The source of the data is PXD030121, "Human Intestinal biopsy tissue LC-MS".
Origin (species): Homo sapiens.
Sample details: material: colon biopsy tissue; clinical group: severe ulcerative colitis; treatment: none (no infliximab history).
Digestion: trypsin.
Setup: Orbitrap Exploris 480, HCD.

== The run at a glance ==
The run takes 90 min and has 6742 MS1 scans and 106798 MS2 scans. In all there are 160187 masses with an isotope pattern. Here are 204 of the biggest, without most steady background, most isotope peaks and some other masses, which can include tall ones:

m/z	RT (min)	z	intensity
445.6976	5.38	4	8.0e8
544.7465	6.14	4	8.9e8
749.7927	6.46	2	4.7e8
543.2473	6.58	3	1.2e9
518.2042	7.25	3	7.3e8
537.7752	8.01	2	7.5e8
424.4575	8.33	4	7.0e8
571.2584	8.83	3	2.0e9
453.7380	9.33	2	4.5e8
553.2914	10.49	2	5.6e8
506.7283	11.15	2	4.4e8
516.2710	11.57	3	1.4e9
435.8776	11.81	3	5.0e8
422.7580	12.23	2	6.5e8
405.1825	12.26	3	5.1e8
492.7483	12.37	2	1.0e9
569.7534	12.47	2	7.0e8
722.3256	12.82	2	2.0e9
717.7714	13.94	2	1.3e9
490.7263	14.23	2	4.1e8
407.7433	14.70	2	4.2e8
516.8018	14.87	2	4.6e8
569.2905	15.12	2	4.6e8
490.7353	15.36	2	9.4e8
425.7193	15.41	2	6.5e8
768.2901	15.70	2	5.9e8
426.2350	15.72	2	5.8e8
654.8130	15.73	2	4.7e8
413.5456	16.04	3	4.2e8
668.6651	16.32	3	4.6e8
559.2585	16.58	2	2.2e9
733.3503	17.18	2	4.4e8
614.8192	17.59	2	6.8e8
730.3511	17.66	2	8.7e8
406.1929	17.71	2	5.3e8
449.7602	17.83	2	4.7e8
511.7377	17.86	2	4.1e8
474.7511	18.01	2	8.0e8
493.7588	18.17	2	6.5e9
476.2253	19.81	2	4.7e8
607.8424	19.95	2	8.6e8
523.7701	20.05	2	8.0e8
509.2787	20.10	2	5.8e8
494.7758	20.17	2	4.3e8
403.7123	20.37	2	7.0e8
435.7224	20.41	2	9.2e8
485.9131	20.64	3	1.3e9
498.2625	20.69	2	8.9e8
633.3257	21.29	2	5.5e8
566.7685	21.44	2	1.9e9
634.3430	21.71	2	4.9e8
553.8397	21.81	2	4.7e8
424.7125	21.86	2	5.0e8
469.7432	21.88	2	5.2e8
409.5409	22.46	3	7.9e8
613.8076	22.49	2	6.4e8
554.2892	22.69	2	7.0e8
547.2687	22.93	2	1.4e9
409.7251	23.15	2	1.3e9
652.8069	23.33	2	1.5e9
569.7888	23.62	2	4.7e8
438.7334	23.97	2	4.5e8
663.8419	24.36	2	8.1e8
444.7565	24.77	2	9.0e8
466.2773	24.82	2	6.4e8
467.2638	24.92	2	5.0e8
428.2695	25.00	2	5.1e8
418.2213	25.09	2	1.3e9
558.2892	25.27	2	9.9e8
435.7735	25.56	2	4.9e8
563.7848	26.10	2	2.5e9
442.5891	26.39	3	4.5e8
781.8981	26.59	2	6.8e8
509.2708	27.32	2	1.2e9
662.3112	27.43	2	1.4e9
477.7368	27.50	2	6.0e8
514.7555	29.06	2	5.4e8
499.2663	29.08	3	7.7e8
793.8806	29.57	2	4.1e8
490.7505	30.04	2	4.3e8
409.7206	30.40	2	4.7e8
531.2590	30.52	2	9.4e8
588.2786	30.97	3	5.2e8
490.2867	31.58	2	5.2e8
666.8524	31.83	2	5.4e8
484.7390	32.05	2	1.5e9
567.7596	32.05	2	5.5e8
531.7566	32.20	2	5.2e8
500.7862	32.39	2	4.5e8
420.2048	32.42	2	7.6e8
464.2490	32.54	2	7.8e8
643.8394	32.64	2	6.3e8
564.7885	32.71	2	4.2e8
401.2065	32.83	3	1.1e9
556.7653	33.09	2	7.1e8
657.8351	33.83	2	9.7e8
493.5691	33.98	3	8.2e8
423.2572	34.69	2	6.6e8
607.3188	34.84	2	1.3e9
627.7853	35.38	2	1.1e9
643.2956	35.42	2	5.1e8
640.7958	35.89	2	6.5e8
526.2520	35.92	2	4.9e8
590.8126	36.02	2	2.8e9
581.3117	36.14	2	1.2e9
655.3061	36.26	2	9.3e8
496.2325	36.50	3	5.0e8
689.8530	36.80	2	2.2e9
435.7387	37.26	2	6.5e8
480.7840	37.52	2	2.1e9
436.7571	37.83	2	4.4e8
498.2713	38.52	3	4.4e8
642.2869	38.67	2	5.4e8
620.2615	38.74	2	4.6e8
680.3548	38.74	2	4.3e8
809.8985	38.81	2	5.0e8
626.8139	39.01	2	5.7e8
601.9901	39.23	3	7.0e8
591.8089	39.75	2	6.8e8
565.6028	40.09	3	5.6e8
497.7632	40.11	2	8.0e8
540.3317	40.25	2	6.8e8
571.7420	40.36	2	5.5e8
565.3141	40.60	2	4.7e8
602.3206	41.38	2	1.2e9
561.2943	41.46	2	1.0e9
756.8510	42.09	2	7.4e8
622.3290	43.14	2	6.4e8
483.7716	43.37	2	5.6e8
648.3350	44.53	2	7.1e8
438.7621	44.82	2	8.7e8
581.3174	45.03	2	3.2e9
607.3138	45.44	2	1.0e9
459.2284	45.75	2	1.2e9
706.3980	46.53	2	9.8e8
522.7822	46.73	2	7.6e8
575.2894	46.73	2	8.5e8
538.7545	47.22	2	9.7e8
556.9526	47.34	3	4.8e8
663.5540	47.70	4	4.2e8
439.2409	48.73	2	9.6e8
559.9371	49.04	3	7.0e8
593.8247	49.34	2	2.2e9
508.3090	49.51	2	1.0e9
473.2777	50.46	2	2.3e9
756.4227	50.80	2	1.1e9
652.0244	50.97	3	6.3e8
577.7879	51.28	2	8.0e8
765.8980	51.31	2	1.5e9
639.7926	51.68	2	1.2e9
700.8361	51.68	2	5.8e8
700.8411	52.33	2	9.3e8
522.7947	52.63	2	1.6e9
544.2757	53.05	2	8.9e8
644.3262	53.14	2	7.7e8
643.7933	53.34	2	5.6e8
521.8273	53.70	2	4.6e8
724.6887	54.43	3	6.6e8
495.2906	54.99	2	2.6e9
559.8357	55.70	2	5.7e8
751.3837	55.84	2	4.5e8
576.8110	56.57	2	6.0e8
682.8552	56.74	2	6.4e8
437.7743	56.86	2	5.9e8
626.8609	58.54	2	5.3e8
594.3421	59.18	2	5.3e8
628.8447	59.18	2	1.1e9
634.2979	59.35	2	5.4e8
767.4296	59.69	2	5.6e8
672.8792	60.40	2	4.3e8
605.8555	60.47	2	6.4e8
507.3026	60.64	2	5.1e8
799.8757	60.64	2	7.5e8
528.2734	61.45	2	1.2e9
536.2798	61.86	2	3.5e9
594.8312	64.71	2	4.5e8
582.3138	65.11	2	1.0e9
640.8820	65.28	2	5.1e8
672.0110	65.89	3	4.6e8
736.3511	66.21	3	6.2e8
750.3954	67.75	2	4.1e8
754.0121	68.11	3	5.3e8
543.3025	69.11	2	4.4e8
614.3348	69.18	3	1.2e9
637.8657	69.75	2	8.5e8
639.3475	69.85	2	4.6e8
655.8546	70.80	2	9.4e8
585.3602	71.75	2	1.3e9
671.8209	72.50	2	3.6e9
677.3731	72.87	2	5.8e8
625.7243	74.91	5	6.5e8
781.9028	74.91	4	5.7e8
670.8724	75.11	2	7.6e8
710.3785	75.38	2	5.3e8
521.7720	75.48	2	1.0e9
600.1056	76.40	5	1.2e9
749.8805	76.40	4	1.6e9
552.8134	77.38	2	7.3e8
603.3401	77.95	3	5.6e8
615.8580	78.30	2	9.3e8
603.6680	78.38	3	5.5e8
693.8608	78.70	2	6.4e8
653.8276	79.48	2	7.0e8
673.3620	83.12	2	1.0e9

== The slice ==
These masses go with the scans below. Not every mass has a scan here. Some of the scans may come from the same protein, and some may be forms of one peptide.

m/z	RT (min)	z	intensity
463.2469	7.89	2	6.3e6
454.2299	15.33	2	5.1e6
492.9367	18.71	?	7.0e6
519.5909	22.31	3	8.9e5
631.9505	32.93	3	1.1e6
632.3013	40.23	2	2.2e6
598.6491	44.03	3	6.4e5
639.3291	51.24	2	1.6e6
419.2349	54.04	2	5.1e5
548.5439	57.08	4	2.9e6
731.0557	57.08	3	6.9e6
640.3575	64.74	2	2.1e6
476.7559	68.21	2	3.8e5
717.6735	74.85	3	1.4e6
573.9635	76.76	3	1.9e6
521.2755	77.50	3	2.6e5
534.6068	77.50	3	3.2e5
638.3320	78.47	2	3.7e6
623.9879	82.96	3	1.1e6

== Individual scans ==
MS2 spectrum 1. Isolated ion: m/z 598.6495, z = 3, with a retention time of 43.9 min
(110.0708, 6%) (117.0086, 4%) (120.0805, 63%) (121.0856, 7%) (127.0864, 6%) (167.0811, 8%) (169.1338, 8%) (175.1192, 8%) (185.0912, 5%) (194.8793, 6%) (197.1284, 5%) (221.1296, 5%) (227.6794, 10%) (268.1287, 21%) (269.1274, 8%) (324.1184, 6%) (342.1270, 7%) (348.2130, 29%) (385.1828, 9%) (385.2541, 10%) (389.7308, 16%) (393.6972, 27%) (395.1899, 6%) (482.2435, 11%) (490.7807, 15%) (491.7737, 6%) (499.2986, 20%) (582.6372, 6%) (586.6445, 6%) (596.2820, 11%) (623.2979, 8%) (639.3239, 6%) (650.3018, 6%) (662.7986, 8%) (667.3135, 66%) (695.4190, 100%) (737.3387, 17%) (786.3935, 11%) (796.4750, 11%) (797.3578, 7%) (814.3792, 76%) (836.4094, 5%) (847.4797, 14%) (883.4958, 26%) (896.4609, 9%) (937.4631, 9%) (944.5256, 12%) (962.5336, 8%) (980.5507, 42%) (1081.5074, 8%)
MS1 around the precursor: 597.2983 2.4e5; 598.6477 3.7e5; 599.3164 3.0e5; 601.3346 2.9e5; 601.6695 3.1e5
Putative IDs:
1. SSVHANAFPSTPVNPLR: near certain
Protein: Maltase-glucoamylase (MGAM, O43451)
Peak assignments: y1 = 175.1192 | y3 = 385.2541 | y4 = 499.2986 | y6 = 695.4190 | y6++ = 348.2130 | y7 = 796.4750 | y8 = 883.4958 | y9 = 980.5507 | y9++ = 490.7807 | b5 = 482.2435 | b6 = 596.2820 | b7 = 667.3135 | b8 = 814.3792 | y7-H2O++ = 389.7308 | y9-H2O = 962.5336 | b8-NH3 = 797.3578 | b11-H2O = 1081.5074 | b13-H2O++ = 639.3239 | a8 = 786.3935 | int. PS-H2O = 167.0811 | int. PV-CO = 169.1338 | int. PS = 185.0912 | int. PV = 197.1284 | imm(H) = 110.0708 | imm(F) = 120.0805 | imm(F) isotope = 121.0856

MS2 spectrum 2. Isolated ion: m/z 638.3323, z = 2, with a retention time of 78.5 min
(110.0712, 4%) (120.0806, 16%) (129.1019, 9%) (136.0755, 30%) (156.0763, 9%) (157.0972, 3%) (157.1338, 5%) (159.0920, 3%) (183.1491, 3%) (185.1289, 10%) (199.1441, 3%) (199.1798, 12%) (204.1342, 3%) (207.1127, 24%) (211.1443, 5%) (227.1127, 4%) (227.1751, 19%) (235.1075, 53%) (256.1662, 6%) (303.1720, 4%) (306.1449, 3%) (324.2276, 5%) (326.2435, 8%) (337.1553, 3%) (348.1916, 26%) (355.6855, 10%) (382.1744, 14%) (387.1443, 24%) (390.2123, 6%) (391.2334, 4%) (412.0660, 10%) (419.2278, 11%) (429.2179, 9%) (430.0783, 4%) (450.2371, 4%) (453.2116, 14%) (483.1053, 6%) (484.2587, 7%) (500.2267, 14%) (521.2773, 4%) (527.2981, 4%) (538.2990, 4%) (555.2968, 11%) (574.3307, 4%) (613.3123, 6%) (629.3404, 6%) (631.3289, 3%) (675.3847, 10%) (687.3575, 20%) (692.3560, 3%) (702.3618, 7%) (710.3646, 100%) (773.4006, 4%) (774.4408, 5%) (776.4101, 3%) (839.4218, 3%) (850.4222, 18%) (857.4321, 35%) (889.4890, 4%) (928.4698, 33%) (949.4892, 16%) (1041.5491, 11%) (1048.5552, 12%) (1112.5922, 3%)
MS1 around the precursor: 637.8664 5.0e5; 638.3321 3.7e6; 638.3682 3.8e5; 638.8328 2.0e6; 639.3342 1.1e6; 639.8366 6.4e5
Putative IDs:
1. YAIAFPLIC[+57.0215]AH: near certain
Protein: Nck-associated protein 1-like (NCKAP1L, P55160)
Peak assignments: y1 = 156.0763 | y2 = 227.1127 | y3 = 387.1443 | y4 = 500.2267 | y5 = 613.3123 | y6 = 710.3646 | y6++ = 355.6855 | y7 = 857.4321 | y7++ = 429.2179 | y8 = 928.4698 | y9 = 1041.5491 | y9++ = 521.2773 | y10 = 1112.5922 | b2 = 235.1075 | b3 = 348.1916 | b4 = 419.2278 | a2 = 207.1127 | a4 = 391.2334 | int. AI-CO = 157.1338 | int. PL-CO = 183.1491 | int. AI = 185.1289 | int. LI-CO = 199.1798 | int. PL = 211.1443 | int. LI = 227.1751 | int. AIA = 256.1662 | int. PLI = 324.2276 | int. PLIC[+57.0215] = 484.2587 | int. PLIC[+57.0215]A = 555.2968 | imm(H) = 110.0712 | imm(F) = 120.0806 | imm(Y) = 136.0755

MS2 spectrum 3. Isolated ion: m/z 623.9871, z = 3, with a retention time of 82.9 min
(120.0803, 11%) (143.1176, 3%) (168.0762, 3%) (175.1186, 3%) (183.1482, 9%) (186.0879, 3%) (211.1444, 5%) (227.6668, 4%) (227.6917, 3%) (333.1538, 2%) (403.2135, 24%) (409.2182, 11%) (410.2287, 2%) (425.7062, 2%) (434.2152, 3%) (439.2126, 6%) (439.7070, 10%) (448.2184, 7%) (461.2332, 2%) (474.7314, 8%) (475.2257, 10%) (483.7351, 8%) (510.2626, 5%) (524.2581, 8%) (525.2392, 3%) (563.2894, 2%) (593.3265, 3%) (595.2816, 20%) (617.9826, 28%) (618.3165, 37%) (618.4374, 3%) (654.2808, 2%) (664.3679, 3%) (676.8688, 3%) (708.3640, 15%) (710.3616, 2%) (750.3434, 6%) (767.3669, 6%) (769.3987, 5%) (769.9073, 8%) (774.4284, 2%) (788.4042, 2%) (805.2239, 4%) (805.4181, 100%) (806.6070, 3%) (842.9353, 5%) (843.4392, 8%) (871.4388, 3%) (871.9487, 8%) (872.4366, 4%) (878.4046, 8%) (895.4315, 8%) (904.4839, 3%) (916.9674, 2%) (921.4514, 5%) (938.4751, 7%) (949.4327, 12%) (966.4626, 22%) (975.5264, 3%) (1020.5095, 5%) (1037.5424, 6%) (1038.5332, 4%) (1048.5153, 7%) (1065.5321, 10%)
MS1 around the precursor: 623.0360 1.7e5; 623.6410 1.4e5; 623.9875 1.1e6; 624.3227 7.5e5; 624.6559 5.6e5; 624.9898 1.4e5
Putative IDs:
1. QGFGELLQAVPLADSFR plus a sodium ion in place of a proton (+21.982 Da), site not determined: very likely
Protein: DNA repair nuclease/redox regulator APEX1 (APEX1, P27695)
Peak assignments: y1 = 175.1186 | y3 = 409.2182 | y5 = 595.2816 | y6 = 708.3640 | y7 = 805.4181 | y7++ = 403.2135 | y8 = 904.4839 | y9 = 975.5264 | y14++ = 769.3987 | y15++ = 842.9353 | y16++ = 871.4388 | b2 = 186.0879 | b3 = 333.1538 | b6 = 654.2808 | b7 = 767.3669 | b8 = 895.4315 | b9 = 966.4626 | b10 = 1065.5321 | b2-H2O = 168.0762 | b7-NH3 = 750.3434 | b8-NH3 = 878.4046 | b9-NH3 = 949.4327 | b10-NH3 = 1048.5153 | a10 = 1037.5424 | precursor-H2O+++ = 617.9826 | precursor-NH3+++ = 618.3165 | int. PL-CO = 183.1482 | int. PL = 211.1444 | imm(F) = 120.0803 | y14++ isotope = 769.9073 | y15++ isotope = 843.4392

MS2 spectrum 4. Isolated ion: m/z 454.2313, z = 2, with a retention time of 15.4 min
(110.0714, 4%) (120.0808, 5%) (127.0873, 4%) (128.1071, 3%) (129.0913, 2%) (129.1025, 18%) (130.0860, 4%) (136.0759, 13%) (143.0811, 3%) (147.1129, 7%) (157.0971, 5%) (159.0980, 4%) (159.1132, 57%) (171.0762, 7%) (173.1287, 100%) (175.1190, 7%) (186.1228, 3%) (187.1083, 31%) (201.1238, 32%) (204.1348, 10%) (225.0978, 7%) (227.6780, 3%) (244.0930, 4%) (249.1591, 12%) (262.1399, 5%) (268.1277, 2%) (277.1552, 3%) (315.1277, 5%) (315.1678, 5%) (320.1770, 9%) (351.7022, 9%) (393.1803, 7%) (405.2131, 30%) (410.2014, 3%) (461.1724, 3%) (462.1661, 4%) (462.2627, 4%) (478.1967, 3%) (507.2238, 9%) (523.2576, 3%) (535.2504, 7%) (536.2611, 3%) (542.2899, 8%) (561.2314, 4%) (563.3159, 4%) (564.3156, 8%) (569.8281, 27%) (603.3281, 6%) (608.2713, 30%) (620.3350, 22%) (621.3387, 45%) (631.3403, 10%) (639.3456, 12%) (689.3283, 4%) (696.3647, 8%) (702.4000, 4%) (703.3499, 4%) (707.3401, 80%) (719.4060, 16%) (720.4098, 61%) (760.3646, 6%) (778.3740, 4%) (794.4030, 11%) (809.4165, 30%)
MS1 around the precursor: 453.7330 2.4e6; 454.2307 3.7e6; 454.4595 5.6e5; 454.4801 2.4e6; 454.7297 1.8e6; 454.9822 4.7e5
Putative IDs:
1. SIVTNMDK: near certain
Protein: Nck-associated protein 1-like (NCKAP1L, P55160)
Peak assignments: y1 = 147.1129 | y2 = 262.1399 | y3 = 393.1803 | y4 = 507.2238 | y5 = 608.2713 | y6 = 707.3401 | b2 = 201.1238 | y1-H2O = 129.1025 | y1-NH3 = 130.0860 | y6-H2O = 689.3283 | a2 = 173.1287 | int. VTN = 315.1678 | int. TNMD = 462.1661

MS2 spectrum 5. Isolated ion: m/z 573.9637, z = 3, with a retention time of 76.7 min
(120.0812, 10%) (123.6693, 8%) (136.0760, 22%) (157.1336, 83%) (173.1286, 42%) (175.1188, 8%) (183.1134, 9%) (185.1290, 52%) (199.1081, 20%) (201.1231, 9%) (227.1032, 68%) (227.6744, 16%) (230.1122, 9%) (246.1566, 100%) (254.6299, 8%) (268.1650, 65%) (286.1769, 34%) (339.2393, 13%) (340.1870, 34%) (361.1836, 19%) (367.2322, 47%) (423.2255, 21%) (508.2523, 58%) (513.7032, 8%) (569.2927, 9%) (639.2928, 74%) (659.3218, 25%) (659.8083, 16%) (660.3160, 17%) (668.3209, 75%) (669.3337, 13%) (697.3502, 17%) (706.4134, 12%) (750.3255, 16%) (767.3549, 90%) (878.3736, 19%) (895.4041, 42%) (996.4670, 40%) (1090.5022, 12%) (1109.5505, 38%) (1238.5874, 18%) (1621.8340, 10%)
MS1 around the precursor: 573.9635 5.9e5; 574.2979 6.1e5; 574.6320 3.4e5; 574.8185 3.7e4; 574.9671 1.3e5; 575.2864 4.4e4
Putative IDs:
1. ALTVPELTQQMFDAR: near certain
Protein: Tubulin beta-6 chain (TUBB6, Q9BUF5)
Peak assignments: y1 = 175.1188 | y2 = 246.1566 | y3 = 361.1836 | y4 = 508.2523 | y4++ = 254.6299 | y5 = 639.2928 | y6 = 767.3549 | y7 = 895.4041 | y8 = 996.4670 | y9 = 1109.5505 | y10 = 1238.5874 | y11++ = 668.3209 | b2 = 185.1290 | b3 = 286.1769 | y6-NH3 = 750.3255 | y11-H2O++ = 659.3218 | y11-NH3++ = 659.8083 | b3-H2O = 268.1650 | b4-H2O = 367.2322 | b7-H2O = 706.4134 | a2 = 157.1336 | int. TV-CO = 173.1286 | int. TV-H2O = 183.1134 | int. PE-CO = 199.1081 | int. TV = 201.1231 | int. PE = 227.1032 | int. TQ = 230.1122 | int. PEL = 340.1870 | int. PELTQ = 569.2927 | int. PELTQQ = 697.3502 | imm(F) = 120.0812 | y11-NH3++ isotope = 660.3160

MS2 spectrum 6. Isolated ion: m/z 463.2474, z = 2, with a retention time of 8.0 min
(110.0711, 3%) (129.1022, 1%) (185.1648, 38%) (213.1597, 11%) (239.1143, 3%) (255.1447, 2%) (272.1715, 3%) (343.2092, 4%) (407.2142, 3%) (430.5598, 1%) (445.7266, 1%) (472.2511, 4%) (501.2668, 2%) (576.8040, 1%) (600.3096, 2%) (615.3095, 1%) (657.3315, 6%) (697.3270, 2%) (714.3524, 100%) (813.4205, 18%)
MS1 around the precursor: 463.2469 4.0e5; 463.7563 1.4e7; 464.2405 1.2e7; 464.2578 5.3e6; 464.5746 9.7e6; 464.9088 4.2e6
Putative IDs:
1. THLSQSPR: long shot
Protein: Kinase suppressor of Ras 2 (KSR2, Q6VAB6), if the peptide is right
Peak assignments: y2 = 272.1715 | b2 = 239.1143 | y2-NH3 = 255.1447 | imm(H) = 110.0711

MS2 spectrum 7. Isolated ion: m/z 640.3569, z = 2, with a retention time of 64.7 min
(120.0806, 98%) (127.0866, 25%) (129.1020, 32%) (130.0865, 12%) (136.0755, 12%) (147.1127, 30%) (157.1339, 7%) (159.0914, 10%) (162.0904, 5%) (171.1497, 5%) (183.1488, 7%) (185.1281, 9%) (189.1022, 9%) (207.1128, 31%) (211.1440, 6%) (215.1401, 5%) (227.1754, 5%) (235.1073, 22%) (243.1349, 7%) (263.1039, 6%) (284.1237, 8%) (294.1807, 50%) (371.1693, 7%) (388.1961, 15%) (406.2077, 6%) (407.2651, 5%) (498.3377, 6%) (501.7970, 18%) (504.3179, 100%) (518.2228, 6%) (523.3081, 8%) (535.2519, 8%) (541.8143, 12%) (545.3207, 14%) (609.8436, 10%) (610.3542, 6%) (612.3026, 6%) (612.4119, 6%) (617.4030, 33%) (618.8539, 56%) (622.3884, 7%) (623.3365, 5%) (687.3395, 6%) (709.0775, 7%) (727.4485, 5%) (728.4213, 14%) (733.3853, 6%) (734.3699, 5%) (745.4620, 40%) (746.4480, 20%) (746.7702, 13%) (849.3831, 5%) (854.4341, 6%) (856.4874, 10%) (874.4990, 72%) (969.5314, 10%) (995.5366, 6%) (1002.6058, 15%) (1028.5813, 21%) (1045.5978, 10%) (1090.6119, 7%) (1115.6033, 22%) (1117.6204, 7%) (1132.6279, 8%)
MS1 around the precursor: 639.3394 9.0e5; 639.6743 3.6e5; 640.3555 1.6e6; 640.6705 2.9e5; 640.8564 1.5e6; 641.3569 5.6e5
Putative IDs:
1. FSK[+43.0058]EQLPIFK: very likely
Protein: Transcription factor A, mitochondrial (TFAM, Q00059)
Peak assignments: y1 = 147.1127 | y2 = 294.1807 | y3 = 407.2651 | y4 = 504.3179 | y5 = 617.4030 | y6 = 745.4620 | y7 = 874.4990 | y8 = 1045.5978 | y8++ = 523.3081 | y9 = 1132.6279 | b2 = 235.1073 | b3 = 406.2077 | b4 = 535.2519 | y1-H2O = 129.1020 | y1-NH3 = 130.0865 | y7-H2O = 856.4874 | y8-NH3 = 1028.5813 | b3-H2O = 388.1961 | b4-NH3 = 518.2228 | a2 = 207.1128 | int. LP-CO = 183.1488 | int. LP = 211.1440 | imm(F) = 120.0806

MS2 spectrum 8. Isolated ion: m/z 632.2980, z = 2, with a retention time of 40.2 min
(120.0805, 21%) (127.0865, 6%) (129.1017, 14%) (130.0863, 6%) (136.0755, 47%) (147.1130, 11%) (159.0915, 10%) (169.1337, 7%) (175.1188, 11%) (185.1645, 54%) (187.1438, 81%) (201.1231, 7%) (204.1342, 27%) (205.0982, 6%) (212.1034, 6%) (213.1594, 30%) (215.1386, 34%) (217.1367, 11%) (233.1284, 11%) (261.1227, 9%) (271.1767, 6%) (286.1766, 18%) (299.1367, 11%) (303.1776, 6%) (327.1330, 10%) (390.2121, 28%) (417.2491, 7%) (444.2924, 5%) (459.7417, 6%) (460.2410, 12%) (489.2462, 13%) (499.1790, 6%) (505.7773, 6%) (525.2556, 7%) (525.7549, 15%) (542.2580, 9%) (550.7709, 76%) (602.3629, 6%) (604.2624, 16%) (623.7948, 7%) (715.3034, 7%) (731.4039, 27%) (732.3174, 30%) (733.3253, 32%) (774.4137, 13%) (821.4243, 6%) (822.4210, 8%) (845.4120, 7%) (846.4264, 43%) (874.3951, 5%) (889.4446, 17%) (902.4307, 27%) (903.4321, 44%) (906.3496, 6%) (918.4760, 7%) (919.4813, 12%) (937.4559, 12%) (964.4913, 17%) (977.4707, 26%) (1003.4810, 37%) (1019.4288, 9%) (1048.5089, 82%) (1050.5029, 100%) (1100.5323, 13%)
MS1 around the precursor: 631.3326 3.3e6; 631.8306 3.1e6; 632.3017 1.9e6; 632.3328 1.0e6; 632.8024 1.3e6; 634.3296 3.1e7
Putative IDs:
1. YPNDGDIVWGK: very likely
Protein: Maltase-glucoamylase (MGAM, O43451)
Peak assignments: y1 = 147.1130 | y2 = 204.1342 | y3 = 390.2121 | y5 = 602.3629 | y7 = 774.4137 | y8 = 889.4446 | y9 = 1003.4810 | y10 = 1100.5323 | y10++ = 550.7709 | b2 = 261.1227 | b8 = 874.3951 | y1-H2O = 129.1017 | y1-NH3 = 130.0863 | y10-NH3++ = 542.2580 | a2 = 233.1284 | precursor-NH3++ = 623.7948 | int. PNDGD = 499.1790 | imm(Y) = 136.0755 | imm(W) = 159.0915

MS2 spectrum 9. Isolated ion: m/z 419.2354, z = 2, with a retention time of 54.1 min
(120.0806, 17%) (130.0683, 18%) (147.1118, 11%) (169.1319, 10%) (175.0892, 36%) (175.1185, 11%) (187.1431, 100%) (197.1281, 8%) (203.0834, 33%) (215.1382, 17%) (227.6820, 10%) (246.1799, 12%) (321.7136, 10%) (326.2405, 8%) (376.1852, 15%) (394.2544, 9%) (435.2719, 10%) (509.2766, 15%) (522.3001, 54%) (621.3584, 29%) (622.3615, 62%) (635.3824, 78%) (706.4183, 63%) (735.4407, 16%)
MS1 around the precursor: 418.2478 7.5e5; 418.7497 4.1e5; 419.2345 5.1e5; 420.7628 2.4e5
Putative IDs:
1. MALSFIR: near certain
Protein: Nck-associated protein 1-like (NCKAP1L, P55160)
Peak assignments: y1 = 175.1185 | y3 = 435.2719 | y4 = 522.3001 | y5 = 635.3824 | y6 = 706.4183 | b2 = 203.0834 | a2 = 175.0892 | imm(F) = 120.0806

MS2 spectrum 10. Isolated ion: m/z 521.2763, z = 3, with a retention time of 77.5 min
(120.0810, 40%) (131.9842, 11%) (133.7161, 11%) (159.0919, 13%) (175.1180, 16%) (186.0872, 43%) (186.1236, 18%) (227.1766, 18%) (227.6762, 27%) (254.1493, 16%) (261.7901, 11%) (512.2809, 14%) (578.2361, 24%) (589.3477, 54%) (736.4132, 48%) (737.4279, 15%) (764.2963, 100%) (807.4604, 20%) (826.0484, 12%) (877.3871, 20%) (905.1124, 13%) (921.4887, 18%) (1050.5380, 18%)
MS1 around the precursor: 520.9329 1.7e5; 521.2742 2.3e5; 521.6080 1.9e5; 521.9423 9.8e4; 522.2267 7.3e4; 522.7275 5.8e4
Putative IDs:
1. ANINVENAFFT[-18.0106]LAR: very likely
Protein: Ras-related protein Rab-8A (RAB8A, P61006)
Peak assignments: y1 = 175.1180 | y5 = 589.3477 | y6 = 736.4132 | y7 = 807.4604 | y8 = 921.4887 | y9 = 1050.5380 | b2 = 186.0872 | b5 = 512.2809 | imm(F) = 120.0810

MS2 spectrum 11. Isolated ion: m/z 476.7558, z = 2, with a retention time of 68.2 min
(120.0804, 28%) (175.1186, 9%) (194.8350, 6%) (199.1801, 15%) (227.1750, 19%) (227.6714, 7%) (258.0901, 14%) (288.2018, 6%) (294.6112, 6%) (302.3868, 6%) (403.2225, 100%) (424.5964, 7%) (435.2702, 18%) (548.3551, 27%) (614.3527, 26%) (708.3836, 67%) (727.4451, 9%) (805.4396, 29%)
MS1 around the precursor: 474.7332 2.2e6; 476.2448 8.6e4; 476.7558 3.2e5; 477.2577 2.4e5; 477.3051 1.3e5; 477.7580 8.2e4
Putative IDs:
1. FPC[+57.0215]IFLR: near certain
Protein: Solute carrier organic anion transporter family member 2A1 (SLCO2A1, Q92959)
Peak assignments: y1 = 175.1186 | y2 = 288.2018 | y3 = 435.2702 | y4 = 548.3551 | y5 = 708.3836 | y6 = 805.4396 | y6++ = 403.2225 | int. PC[+57.0215] = 258.0901 | imm(F) = 120.0804

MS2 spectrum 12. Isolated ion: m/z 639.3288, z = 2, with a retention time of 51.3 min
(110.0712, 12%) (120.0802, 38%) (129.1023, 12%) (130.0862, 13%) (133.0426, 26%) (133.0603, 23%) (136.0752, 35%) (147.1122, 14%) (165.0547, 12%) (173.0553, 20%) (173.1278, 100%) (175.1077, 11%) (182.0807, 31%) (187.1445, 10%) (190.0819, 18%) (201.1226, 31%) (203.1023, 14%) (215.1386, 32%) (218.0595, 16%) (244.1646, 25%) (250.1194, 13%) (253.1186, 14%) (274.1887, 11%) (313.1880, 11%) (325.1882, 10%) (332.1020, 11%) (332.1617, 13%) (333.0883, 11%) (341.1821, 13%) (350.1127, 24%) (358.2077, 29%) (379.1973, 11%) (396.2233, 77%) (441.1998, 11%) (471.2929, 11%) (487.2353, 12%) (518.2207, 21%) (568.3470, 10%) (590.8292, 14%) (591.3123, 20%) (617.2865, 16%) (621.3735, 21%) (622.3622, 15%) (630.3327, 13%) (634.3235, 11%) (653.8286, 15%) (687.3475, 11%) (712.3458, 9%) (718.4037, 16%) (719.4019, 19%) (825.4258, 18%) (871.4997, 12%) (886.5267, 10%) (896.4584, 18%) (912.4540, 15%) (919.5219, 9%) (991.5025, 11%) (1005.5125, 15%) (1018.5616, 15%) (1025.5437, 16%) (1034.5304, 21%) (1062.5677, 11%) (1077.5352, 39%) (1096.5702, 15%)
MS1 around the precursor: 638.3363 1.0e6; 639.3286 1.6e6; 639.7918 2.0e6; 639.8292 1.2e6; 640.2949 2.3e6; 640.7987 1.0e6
Putative IDs:
1. SLSVYHPQLAY: near certain
Protein: Serine/threonine-protein phosphatase 2A 56 kDa regulatory subunit delta isoform (PPP2R5D, Q14738) (or a close relative)
Peak assignments: y1 = 182.0807 | y2 = 253.1186 | y5 = 591.3123 | y9 = 1077.5352 | b2 = 201.1226 | b6 = 687.3475 | b8 = 912.4540 | b9 = 1025.5437 | b10 = 1096.5702 | a2 = 173.1278 | int. QLA = 313.1880 | imm(H) = 110.0712 | imm(Y) = 136.0752

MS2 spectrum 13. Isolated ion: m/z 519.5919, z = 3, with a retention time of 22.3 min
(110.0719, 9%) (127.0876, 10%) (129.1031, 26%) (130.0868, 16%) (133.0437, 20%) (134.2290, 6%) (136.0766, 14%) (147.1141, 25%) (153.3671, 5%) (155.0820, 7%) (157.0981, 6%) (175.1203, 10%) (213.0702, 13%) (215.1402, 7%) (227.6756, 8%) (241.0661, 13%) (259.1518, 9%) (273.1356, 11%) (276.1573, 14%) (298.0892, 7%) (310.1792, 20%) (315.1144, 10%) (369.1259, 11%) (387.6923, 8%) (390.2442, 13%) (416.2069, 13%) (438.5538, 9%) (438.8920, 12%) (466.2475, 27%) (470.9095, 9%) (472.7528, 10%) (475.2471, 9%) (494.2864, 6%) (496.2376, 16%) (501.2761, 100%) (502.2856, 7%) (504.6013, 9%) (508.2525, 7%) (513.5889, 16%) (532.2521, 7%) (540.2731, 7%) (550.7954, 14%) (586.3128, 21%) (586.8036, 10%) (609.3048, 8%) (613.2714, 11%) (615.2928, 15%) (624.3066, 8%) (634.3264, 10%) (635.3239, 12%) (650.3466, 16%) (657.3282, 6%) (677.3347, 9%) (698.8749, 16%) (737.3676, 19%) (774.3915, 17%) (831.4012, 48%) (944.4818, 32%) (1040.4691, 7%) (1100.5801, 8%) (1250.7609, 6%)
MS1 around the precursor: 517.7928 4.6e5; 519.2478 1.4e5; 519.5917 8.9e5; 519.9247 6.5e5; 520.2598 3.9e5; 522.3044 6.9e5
Putative IDs:
1. C[+57.0215]PGAAGVLGPHTEYK: near certain
Protein: Thiamine-triphosphatase (THTPA, Q9BU02)
Peak assignments: y1 = 147.1141 | y2 = 310.1792 | y4 = 540.2731 | y5 = 677.3347 | y6 = 774.3915 | y6++ = 387.6923 | y7 = 831.4012 | y7++ = 416.2069 | y8 = 944.4818 | y8++ = 472.7528 | y10 = 1100.5801 | y10++ = 550.7954 | y11++ = 586.3128 | y13++ = 650.3466 | y14++ = 698.8749 | y14+++ = 466.2475 | b3 = 315.1144 | b7 = 613.2714 | b13++ = 624.3066 | y1-H2O = 129.1031 | y1-NH3 = 130.0868 | b13-H2O++ = 615.2928 | a1 = 133.0437 | precursor-H2O+++ = 513.5889 | int. PG-CO = 127.0876 | int. PG = 155.0820 | int. GV = 157.0981 | imm(H) = 110.0719 | imm(Y) = 136.0766

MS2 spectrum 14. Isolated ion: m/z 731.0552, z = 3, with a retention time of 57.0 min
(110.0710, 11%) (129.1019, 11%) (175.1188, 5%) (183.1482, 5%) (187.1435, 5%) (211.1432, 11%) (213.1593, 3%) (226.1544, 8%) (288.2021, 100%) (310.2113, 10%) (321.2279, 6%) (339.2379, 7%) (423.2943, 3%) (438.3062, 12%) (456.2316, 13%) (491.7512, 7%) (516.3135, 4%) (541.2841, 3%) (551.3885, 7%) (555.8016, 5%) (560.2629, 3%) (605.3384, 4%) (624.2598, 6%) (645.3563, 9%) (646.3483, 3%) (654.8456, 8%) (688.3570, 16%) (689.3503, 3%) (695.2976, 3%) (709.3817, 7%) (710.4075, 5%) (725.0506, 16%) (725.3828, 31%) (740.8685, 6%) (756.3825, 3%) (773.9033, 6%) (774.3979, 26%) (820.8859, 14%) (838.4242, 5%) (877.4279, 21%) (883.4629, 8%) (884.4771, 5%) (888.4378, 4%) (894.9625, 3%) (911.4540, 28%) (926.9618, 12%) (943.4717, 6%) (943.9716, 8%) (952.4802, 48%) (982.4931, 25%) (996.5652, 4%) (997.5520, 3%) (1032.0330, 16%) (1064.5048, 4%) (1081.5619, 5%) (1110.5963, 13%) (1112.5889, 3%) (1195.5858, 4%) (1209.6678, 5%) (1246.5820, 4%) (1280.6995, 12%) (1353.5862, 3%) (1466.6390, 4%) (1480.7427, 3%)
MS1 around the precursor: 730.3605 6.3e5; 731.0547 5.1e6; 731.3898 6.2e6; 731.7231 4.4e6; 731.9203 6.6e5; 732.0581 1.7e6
Putative IDs:
1. KPLVLC[+57.0215]GDLNVAHEEIDLR: near certain
Protein: DNA repair nuclease/redox regulator APEX1 (APEX1, P27695)
Peak assignments: y1 = 175.1188 | y2 = 288.2021 | y4 = 516.3135 | y5 = 645.3563 | y6 = 774.3979 | y7 = 911.4540 | y7++ = 456.2316 | y8 = 982.4931 | y8++ = 491.7512 | y9 = 1081.5619 | y9++ = 541.2841 | y11++ = 654.8456 | y13 = 1480.7427 | y13++ = 740.8685 | y14++ = 820.8859 | y15++ = 877.4279 | y16++ = 926.9618 | y18++ = 1032.0330 | y18+++ = 688.3570 | b2 = 226.1544 | b3 = 339.2379 | b4 = 438.3062 | b5 = 551.3885 | b8 = 883.4629 | b10 = 1110.5963 | b10++ = 555.8016 | b11 = 1209.6678 | b11++ = 605.3384 | b12 = 1280.6995 | b13++ = 709.3817 | b14++ = 773.9033 | b15++ = 838.4242 | b16++ = 894.9625 | b17++ = 952.4802 | y6-H2O = 756.3825 | b3-H2O = 321.2279 | b4-NH3++ = 211.1432 | b17-H2O++ = 943.4717 | b17-NH3++ = 943.9716 | precursor-H2O+++ = 725.0506 | precursor-NH3+++ = 725.3828 | int. LV = 213.1593 | int. PLV = 310.2113 | int. PLVL = 423.2943 | imm(H) = 110.0710

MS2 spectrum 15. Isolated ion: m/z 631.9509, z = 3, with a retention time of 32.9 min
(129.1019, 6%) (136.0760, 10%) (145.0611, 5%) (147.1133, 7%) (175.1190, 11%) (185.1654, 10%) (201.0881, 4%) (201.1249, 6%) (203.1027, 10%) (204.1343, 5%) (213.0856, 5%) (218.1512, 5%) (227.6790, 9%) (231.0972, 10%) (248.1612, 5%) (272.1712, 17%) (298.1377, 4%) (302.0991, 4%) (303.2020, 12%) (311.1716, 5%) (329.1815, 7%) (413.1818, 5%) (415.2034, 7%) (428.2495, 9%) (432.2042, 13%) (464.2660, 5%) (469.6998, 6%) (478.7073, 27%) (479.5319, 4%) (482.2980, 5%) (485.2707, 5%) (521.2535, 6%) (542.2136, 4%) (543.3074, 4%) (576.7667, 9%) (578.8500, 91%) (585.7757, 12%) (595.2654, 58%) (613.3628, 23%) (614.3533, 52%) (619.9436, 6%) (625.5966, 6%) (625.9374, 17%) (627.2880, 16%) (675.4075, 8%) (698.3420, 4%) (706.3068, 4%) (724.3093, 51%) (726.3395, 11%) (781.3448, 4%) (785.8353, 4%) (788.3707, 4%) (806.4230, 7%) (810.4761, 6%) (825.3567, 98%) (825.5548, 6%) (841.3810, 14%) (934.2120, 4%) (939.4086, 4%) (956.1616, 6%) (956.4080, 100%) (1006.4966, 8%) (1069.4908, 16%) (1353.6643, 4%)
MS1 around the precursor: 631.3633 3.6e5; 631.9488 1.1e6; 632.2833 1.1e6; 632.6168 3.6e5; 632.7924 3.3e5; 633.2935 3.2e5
Putative IDs:
1. SGNRPDVDDITEYC[+57.0215]PR: near certain
Protein: Receptor-interacting serine/threonine-protein kinase 1 (RIPK1, Q13546)
Peak assignments: y1 = 175.1190 | y2 = 272.1712 | y3 = 432.2042 | y4 = 595.2654 | y4++ = 298.1377 | y5 = 724.3093 | y6 = 825.3567 | y6++ = 413.1818 | b2 = 145.0611 | b4 = 415.2034 | b6 = 627.2880 | b8 = 841.3810 | b9 = 956.4080 | b9++ = 478.7073 | b10 = 1069.4908 | b11++ = 585.7757 | b9-H2O++ = 469.6998 | b11-H2O++ = 576.7667 | int. TE-CO = 203.1027 | int. PD = 213.0856 | int. TE = 231.0972 | int. PDVDD = 542.2136 | imm(Y) = 136.0760

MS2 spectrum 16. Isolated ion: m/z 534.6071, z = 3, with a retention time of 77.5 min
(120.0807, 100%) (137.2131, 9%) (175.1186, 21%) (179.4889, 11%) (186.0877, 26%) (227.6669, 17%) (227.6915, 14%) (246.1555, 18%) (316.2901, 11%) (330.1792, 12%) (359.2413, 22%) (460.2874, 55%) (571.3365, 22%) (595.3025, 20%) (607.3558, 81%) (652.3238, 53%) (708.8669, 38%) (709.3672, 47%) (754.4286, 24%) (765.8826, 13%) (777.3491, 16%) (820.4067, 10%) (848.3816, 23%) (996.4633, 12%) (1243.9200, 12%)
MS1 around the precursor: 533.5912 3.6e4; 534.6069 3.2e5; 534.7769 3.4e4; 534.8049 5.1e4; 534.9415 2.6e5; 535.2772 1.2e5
Putative IDs:
1. ANINVENAFFTLAR, carrying a sodium ion in place of a proton (+21.982 Da) at an undetermined site: very likely
Protein: Ras-related protein Rab-8A (RAB8A, P61006)
Peak assignments: y1 = 175.1186 | y2 = 246.1555 | y3 = 359.2413 | y4 = 460.2874 | y5 = 607.3558 | y6 = 754.4286 | y10++ = 595.3025 | y11++ = 652.3238 | y12++ = 708.8669 | y13++ = 765.8826 | b2 = 186.0877 | b7 = 777.3491 | b8 = 848.3816 | imm(F) = 120.0807 | y12++ isotope = 709.3672

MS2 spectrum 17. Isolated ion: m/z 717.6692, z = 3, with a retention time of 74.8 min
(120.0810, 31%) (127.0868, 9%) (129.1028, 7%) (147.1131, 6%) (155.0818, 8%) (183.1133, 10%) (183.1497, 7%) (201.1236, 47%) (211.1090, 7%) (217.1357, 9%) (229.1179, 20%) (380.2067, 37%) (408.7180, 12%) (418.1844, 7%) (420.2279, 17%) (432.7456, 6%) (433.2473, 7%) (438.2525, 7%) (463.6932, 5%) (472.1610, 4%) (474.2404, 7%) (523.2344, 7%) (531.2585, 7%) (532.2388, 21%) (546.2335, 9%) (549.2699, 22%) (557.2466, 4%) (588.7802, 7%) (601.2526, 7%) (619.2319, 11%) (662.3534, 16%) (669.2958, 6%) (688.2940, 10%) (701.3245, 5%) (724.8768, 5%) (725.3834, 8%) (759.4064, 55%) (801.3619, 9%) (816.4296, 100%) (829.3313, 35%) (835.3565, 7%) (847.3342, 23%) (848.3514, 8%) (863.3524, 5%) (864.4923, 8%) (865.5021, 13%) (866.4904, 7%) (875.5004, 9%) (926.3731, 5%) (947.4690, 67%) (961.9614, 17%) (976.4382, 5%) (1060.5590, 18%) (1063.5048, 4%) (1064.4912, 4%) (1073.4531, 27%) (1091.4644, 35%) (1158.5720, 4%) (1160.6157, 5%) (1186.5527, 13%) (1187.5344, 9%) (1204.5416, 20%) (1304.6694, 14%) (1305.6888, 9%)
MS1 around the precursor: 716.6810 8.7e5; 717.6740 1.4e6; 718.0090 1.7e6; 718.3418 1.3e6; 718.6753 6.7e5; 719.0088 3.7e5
Putative IDs:
1. EVFSSHC[+57.0215]PFLMGPIEC[+57.0215]LK: near certain
Protein: Nck-associated protein 1-like (NCKAP1L, P55160)
Peak assignments: y1 = 147.1131 | y3 = 420.2279 | y4 = 549.2699 | y5 = 662.3534 | y6 = 759.4064 | y6++ = 380.2067 | y7 = 816.4296 | y7++ = 408.7180 | y8 = 947.4690 | y8++ = 474.2404 | y9 = 1060.5590 | y11 = 1304.6694 | y16++ = 961.9614 | b2 = 229.1179 | b7 = 847.3342 | b9 = 1091.4644 | b9++ = 546.2335 | b10 = 1204.5416 | y1-H2O = 129.1028 | y4-H2O = 531.2585 | b2-H2O = 211.1090 | b5-H2O = 532.2388 | b6-H2O = 669.2958 | b7-H2O = 829.3313 | b8-H2O = 926.3731 | b8-H2O++ = 463.6932 | b9-H2O = 1073.4531 | a2 = 201.1236 | int. GP-CO = 127.0868 | int. GP = 155.0818 | int. SSHC[+57.0215] = 472.1610 | imm(F) = 120.0810

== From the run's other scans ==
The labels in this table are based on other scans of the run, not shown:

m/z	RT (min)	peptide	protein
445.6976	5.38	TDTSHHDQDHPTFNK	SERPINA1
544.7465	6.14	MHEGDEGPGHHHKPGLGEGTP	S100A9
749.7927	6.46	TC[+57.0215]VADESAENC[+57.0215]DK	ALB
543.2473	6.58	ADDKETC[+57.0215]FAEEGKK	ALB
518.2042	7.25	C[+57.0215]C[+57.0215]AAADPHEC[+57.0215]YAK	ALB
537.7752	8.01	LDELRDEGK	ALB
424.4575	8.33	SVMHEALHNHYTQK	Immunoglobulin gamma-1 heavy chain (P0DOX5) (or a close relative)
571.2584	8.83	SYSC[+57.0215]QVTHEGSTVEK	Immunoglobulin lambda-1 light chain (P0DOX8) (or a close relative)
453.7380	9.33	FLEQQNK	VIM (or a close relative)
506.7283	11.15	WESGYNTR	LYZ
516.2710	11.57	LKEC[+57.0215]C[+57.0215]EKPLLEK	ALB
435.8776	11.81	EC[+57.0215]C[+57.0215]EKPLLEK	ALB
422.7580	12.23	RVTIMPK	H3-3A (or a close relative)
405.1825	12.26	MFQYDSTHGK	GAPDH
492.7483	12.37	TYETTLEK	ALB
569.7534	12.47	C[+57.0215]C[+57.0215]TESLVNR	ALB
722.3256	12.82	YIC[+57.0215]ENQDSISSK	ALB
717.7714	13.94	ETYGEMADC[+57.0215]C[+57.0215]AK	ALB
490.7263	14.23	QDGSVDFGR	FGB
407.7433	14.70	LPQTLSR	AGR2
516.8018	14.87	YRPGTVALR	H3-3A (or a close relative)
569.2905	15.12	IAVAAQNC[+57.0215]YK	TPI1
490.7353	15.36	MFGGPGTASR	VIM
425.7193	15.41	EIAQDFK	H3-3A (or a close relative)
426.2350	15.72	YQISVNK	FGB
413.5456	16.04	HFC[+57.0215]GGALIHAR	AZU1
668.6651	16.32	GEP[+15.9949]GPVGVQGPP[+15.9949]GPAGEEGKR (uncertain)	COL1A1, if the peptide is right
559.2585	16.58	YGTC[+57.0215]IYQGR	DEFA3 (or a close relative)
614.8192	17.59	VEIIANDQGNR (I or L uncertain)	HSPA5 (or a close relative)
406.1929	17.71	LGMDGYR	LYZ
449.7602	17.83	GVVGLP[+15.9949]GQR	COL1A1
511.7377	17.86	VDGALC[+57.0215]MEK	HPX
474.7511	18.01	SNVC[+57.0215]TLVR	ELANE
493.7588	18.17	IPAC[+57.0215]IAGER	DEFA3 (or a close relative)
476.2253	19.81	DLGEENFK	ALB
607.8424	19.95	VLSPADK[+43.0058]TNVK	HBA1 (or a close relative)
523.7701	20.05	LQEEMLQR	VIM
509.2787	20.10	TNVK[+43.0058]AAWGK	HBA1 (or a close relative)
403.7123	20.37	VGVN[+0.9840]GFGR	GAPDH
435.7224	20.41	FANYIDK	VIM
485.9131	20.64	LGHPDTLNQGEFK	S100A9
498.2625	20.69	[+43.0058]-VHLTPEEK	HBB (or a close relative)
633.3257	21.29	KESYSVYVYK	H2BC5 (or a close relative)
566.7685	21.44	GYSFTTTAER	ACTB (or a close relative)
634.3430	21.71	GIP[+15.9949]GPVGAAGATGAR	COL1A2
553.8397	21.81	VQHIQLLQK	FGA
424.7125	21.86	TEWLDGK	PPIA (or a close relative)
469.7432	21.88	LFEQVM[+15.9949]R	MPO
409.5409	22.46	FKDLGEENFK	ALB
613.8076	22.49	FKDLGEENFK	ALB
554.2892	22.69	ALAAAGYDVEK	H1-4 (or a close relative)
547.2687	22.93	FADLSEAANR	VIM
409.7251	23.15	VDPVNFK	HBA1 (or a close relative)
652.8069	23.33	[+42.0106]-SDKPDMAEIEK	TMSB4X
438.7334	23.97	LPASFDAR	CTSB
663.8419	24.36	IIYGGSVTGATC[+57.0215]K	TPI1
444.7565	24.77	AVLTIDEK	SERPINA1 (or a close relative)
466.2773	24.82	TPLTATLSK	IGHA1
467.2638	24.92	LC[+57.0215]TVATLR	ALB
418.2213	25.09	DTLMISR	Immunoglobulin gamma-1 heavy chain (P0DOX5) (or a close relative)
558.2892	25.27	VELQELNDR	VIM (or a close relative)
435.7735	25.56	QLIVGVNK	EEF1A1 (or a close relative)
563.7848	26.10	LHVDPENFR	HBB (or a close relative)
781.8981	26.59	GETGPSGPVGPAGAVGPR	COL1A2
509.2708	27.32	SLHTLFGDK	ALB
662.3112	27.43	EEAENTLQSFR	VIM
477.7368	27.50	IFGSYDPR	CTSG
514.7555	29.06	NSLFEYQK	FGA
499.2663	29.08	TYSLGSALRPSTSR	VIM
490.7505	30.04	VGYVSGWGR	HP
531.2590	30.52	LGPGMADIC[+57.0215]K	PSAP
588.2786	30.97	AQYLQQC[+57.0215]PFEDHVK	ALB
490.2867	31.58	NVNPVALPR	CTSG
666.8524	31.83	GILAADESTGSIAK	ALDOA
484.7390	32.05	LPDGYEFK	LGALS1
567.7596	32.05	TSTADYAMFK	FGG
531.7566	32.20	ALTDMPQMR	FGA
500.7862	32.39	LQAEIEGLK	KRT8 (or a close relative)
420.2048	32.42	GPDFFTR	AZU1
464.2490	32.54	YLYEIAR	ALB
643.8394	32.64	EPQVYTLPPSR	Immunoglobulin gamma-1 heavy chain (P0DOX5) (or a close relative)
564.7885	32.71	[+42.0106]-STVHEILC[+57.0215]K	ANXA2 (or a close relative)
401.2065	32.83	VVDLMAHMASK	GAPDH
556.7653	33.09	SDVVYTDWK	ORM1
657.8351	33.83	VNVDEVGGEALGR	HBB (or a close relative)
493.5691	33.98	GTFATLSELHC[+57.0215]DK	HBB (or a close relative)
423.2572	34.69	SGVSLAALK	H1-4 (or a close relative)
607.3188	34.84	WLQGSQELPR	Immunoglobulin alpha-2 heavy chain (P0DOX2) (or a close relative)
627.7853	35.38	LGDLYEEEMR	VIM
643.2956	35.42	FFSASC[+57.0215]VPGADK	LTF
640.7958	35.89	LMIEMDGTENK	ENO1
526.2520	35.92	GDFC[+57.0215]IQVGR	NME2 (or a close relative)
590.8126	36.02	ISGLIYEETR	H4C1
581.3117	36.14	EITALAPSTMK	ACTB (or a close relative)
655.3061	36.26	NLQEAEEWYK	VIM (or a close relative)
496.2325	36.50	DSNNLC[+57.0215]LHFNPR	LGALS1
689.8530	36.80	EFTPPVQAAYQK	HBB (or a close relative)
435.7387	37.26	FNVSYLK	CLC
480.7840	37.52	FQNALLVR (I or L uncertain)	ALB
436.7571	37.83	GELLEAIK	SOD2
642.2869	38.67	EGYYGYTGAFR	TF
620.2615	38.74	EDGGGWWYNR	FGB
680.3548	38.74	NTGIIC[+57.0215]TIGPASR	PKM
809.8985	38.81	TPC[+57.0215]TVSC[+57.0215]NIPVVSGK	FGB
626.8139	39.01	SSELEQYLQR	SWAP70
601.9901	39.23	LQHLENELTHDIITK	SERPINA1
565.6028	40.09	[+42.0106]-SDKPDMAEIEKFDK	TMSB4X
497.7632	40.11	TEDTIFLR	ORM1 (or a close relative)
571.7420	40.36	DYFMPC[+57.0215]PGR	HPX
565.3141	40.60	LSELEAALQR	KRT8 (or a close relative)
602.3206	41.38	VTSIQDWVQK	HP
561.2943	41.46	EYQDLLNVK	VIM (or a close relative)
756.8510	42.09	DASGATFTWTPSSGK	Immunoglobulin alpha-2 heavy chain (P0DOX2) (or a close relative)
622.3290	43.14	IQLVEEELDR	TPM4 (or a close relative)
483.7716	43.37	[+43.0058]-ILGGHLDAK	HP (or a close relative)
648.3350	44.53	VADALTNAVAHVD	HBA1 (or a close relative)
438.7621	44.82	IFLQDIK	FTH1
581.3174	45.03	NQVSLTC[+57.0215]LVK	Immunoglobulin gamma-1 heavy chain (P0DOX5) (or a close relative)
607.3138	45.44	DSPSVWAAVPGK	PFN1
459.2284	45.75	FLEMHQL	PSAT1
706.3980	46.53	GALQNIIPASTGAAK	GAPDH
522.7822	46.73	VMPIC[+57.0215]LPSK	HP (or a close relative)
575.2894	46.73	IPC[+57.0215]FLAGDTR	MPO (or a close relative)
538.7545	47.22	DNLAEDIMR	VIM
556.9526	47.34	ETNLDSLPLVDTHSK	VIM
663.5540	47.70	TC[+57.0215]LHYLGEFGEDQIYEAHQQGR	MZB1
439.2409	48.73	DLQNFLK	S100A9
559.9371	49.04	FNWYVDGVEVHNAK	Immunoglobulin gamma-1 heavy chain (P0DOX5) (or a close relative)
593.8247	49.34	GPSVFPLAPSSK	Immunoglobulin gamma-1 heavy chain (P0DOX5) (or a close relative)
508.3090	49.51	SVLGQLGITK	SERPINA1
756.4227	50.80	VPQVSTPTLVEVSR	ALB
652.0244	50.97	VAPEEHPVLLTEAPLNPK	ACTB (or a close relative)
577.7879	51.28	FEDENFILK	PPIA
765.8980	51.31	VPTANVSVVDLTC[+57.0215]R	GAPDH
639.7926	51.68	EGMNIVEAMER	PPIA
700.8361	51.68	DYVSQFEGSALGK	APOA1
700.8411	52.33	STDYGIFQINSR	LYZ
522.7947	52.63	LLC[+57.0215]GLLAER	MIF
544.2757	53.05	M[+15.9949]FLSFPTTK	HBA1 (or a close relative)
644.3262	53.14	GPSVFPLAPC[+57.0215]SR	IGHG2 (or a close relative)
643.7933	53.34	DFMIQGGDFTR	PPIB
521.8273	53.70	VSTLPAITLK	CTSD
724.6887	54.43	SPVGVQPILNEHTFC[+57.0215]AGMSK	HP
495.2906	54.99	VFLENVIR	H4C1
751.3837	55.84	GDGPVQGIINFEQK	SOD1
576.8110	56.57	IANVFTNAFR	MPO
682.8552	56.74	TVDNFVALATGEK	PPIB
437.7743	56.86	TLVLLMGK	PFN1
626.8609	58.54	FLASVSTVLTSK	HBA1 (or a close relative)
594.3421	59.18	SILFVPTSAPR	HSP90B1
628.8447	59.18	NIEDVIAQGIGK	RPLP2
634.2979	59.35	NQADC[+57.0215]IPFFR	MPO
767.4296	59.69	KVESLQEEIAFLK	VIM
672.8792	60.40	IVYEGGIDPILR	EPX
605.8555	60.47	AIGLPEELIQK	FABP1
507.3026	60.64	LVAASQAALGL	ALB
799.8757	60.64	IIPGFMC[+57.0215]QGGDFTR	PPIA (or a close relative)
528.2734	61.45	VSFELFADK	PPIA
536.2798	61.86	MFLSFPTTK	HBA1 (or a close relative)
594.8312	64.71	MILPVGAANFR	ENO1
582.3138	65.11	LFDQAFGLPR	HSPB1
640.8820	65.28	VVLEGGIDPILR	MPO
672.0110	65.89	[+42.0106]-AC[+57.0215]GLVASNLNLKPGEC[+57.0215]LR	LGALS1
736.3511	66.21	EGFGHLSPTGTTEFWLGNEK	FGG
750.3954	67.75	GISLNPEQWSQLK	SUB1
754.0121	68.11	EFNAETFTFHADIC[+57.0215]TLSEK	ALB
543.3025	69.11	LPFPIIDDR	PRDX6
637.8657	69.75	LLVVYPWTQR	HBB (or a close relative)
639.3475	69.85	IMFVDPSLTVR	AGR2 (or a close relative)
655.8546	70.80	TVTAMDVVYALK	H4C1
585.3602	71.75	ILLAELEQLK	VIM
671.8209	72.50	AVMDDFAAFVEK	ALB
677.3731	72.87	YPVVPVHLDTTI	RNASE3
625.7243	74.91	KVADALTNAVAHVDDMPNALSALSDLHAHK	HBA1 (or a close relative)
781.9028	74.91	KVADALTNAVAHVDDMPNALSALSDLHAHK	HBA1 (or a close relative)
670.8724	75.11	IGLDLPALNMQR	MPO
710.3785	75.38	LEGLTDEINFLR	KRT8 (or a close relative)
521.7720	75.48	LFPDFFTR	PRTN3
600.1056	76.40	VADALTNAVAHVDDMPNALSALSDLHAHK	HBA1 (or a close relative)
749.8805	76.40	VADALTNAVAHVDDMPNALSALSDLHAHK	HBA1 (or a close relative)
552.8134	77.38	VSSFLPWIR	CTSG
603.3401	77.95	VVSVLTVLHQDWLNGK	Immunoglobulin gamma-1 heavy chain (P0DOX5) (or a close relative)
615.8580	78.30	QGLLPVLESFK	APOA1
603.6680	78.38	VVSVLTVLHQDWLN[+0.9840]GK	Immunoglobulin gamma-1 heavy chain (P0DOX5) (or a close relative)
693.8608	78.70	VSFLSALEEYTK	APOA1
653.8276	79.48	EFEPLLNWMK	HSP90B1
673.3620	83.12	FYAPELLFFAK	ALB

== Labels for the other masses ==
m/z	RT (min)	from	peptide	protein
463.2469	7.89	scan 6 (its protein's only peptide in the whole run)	THLSQSPR (only a guess)	KSR2, if the peptide is right (rests on one peptide)
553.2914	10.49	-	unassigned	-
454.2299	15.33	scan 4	SIVTNMDK	NCKAP1L
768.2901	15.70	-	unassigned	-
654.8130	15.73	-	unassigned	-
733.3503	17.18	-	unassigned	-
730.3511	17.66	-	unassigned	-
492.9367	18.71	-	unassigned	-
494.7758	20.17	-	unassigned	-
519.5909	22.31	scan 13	C[+57.0215]PGAAGVLGPHTEYK	THTPA
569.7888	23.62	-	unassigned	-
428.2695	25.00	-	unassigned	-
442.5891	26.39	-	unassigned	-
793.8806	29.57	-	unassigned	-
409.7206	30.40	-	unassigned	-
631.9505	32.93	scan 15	SGNRPDVDDITEYC[+57.0215]PR	RIPK1
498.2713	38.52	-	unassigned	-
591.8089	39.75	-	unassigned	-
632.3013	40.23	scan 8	YPNDGDIVWGK	MGAM
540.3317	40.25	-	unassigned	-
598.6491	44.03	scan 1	SSVHANAFPSTPVNPLR	MGAM
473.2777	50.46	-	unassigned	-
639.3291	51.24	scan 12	SLSVYHPQLAY	PPP2R5D (or a close relative)
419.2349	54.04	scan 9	MALSFIR	NCKAP1L
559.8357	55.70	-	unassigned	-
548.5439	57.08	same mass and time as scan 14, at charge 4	KPLVLC[+57.0215]GDLNVAHEEIDLR	APEX1
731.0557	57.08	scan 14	KPLVLC[+57.0215]GDLNVAHEEIDLR	APEX1
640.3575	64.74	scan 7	FSK[+43.0058]EQLPIFK	TFAM
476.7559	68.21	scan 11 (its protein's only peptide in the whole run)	FPC[+57.0215]IFLR	SLCO2A1 (rests on one peptide)
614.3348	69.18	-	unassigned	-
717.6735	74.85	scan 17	EVFSSHC[+57.0215]PFLMGPIEC[+57.0215]LK	NCKAP1L
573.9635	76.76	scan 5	ALTVPELTQQMFDAR	TUBB6
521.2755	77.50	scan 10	ANINVENAFFT[-18.0106]LAR	RAB8A
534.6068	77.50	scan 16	ANINVENAFFTLAR plus a sodium ion in place of a proton (+21.982 Da), site not determined	RAB8A
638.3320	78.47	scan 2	YAIAFPLIC[+57.0215]AH	NCKAP1L
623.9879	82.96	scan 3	QGFGELLQAVPLADSFR with a sodium ion in place of a proton (+21.982 Da); the site is not settled	APEX1

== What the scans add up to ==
- Scans 1 and 8: 2 peptides of Maltase-glucoamylase (MGAM, O43451). These scans cover residues 1343-1353 and 1919-1935 of its 2753 residues.
- Scans 2, 4, 9 and 17: 4 peptides of Nck-associated protein 1-like (NCKAP1L, P55160). These scans cover residues 371-377, 564-574, 671-678 and 927-944 of its 1127 residues.
- Scans 3 and 14: 2 peptides of DNA repair nuclease/redox regulator APEX1 (APEX1, P27695). These scans cover residues 203-221 and 238-254 of its 318 residues.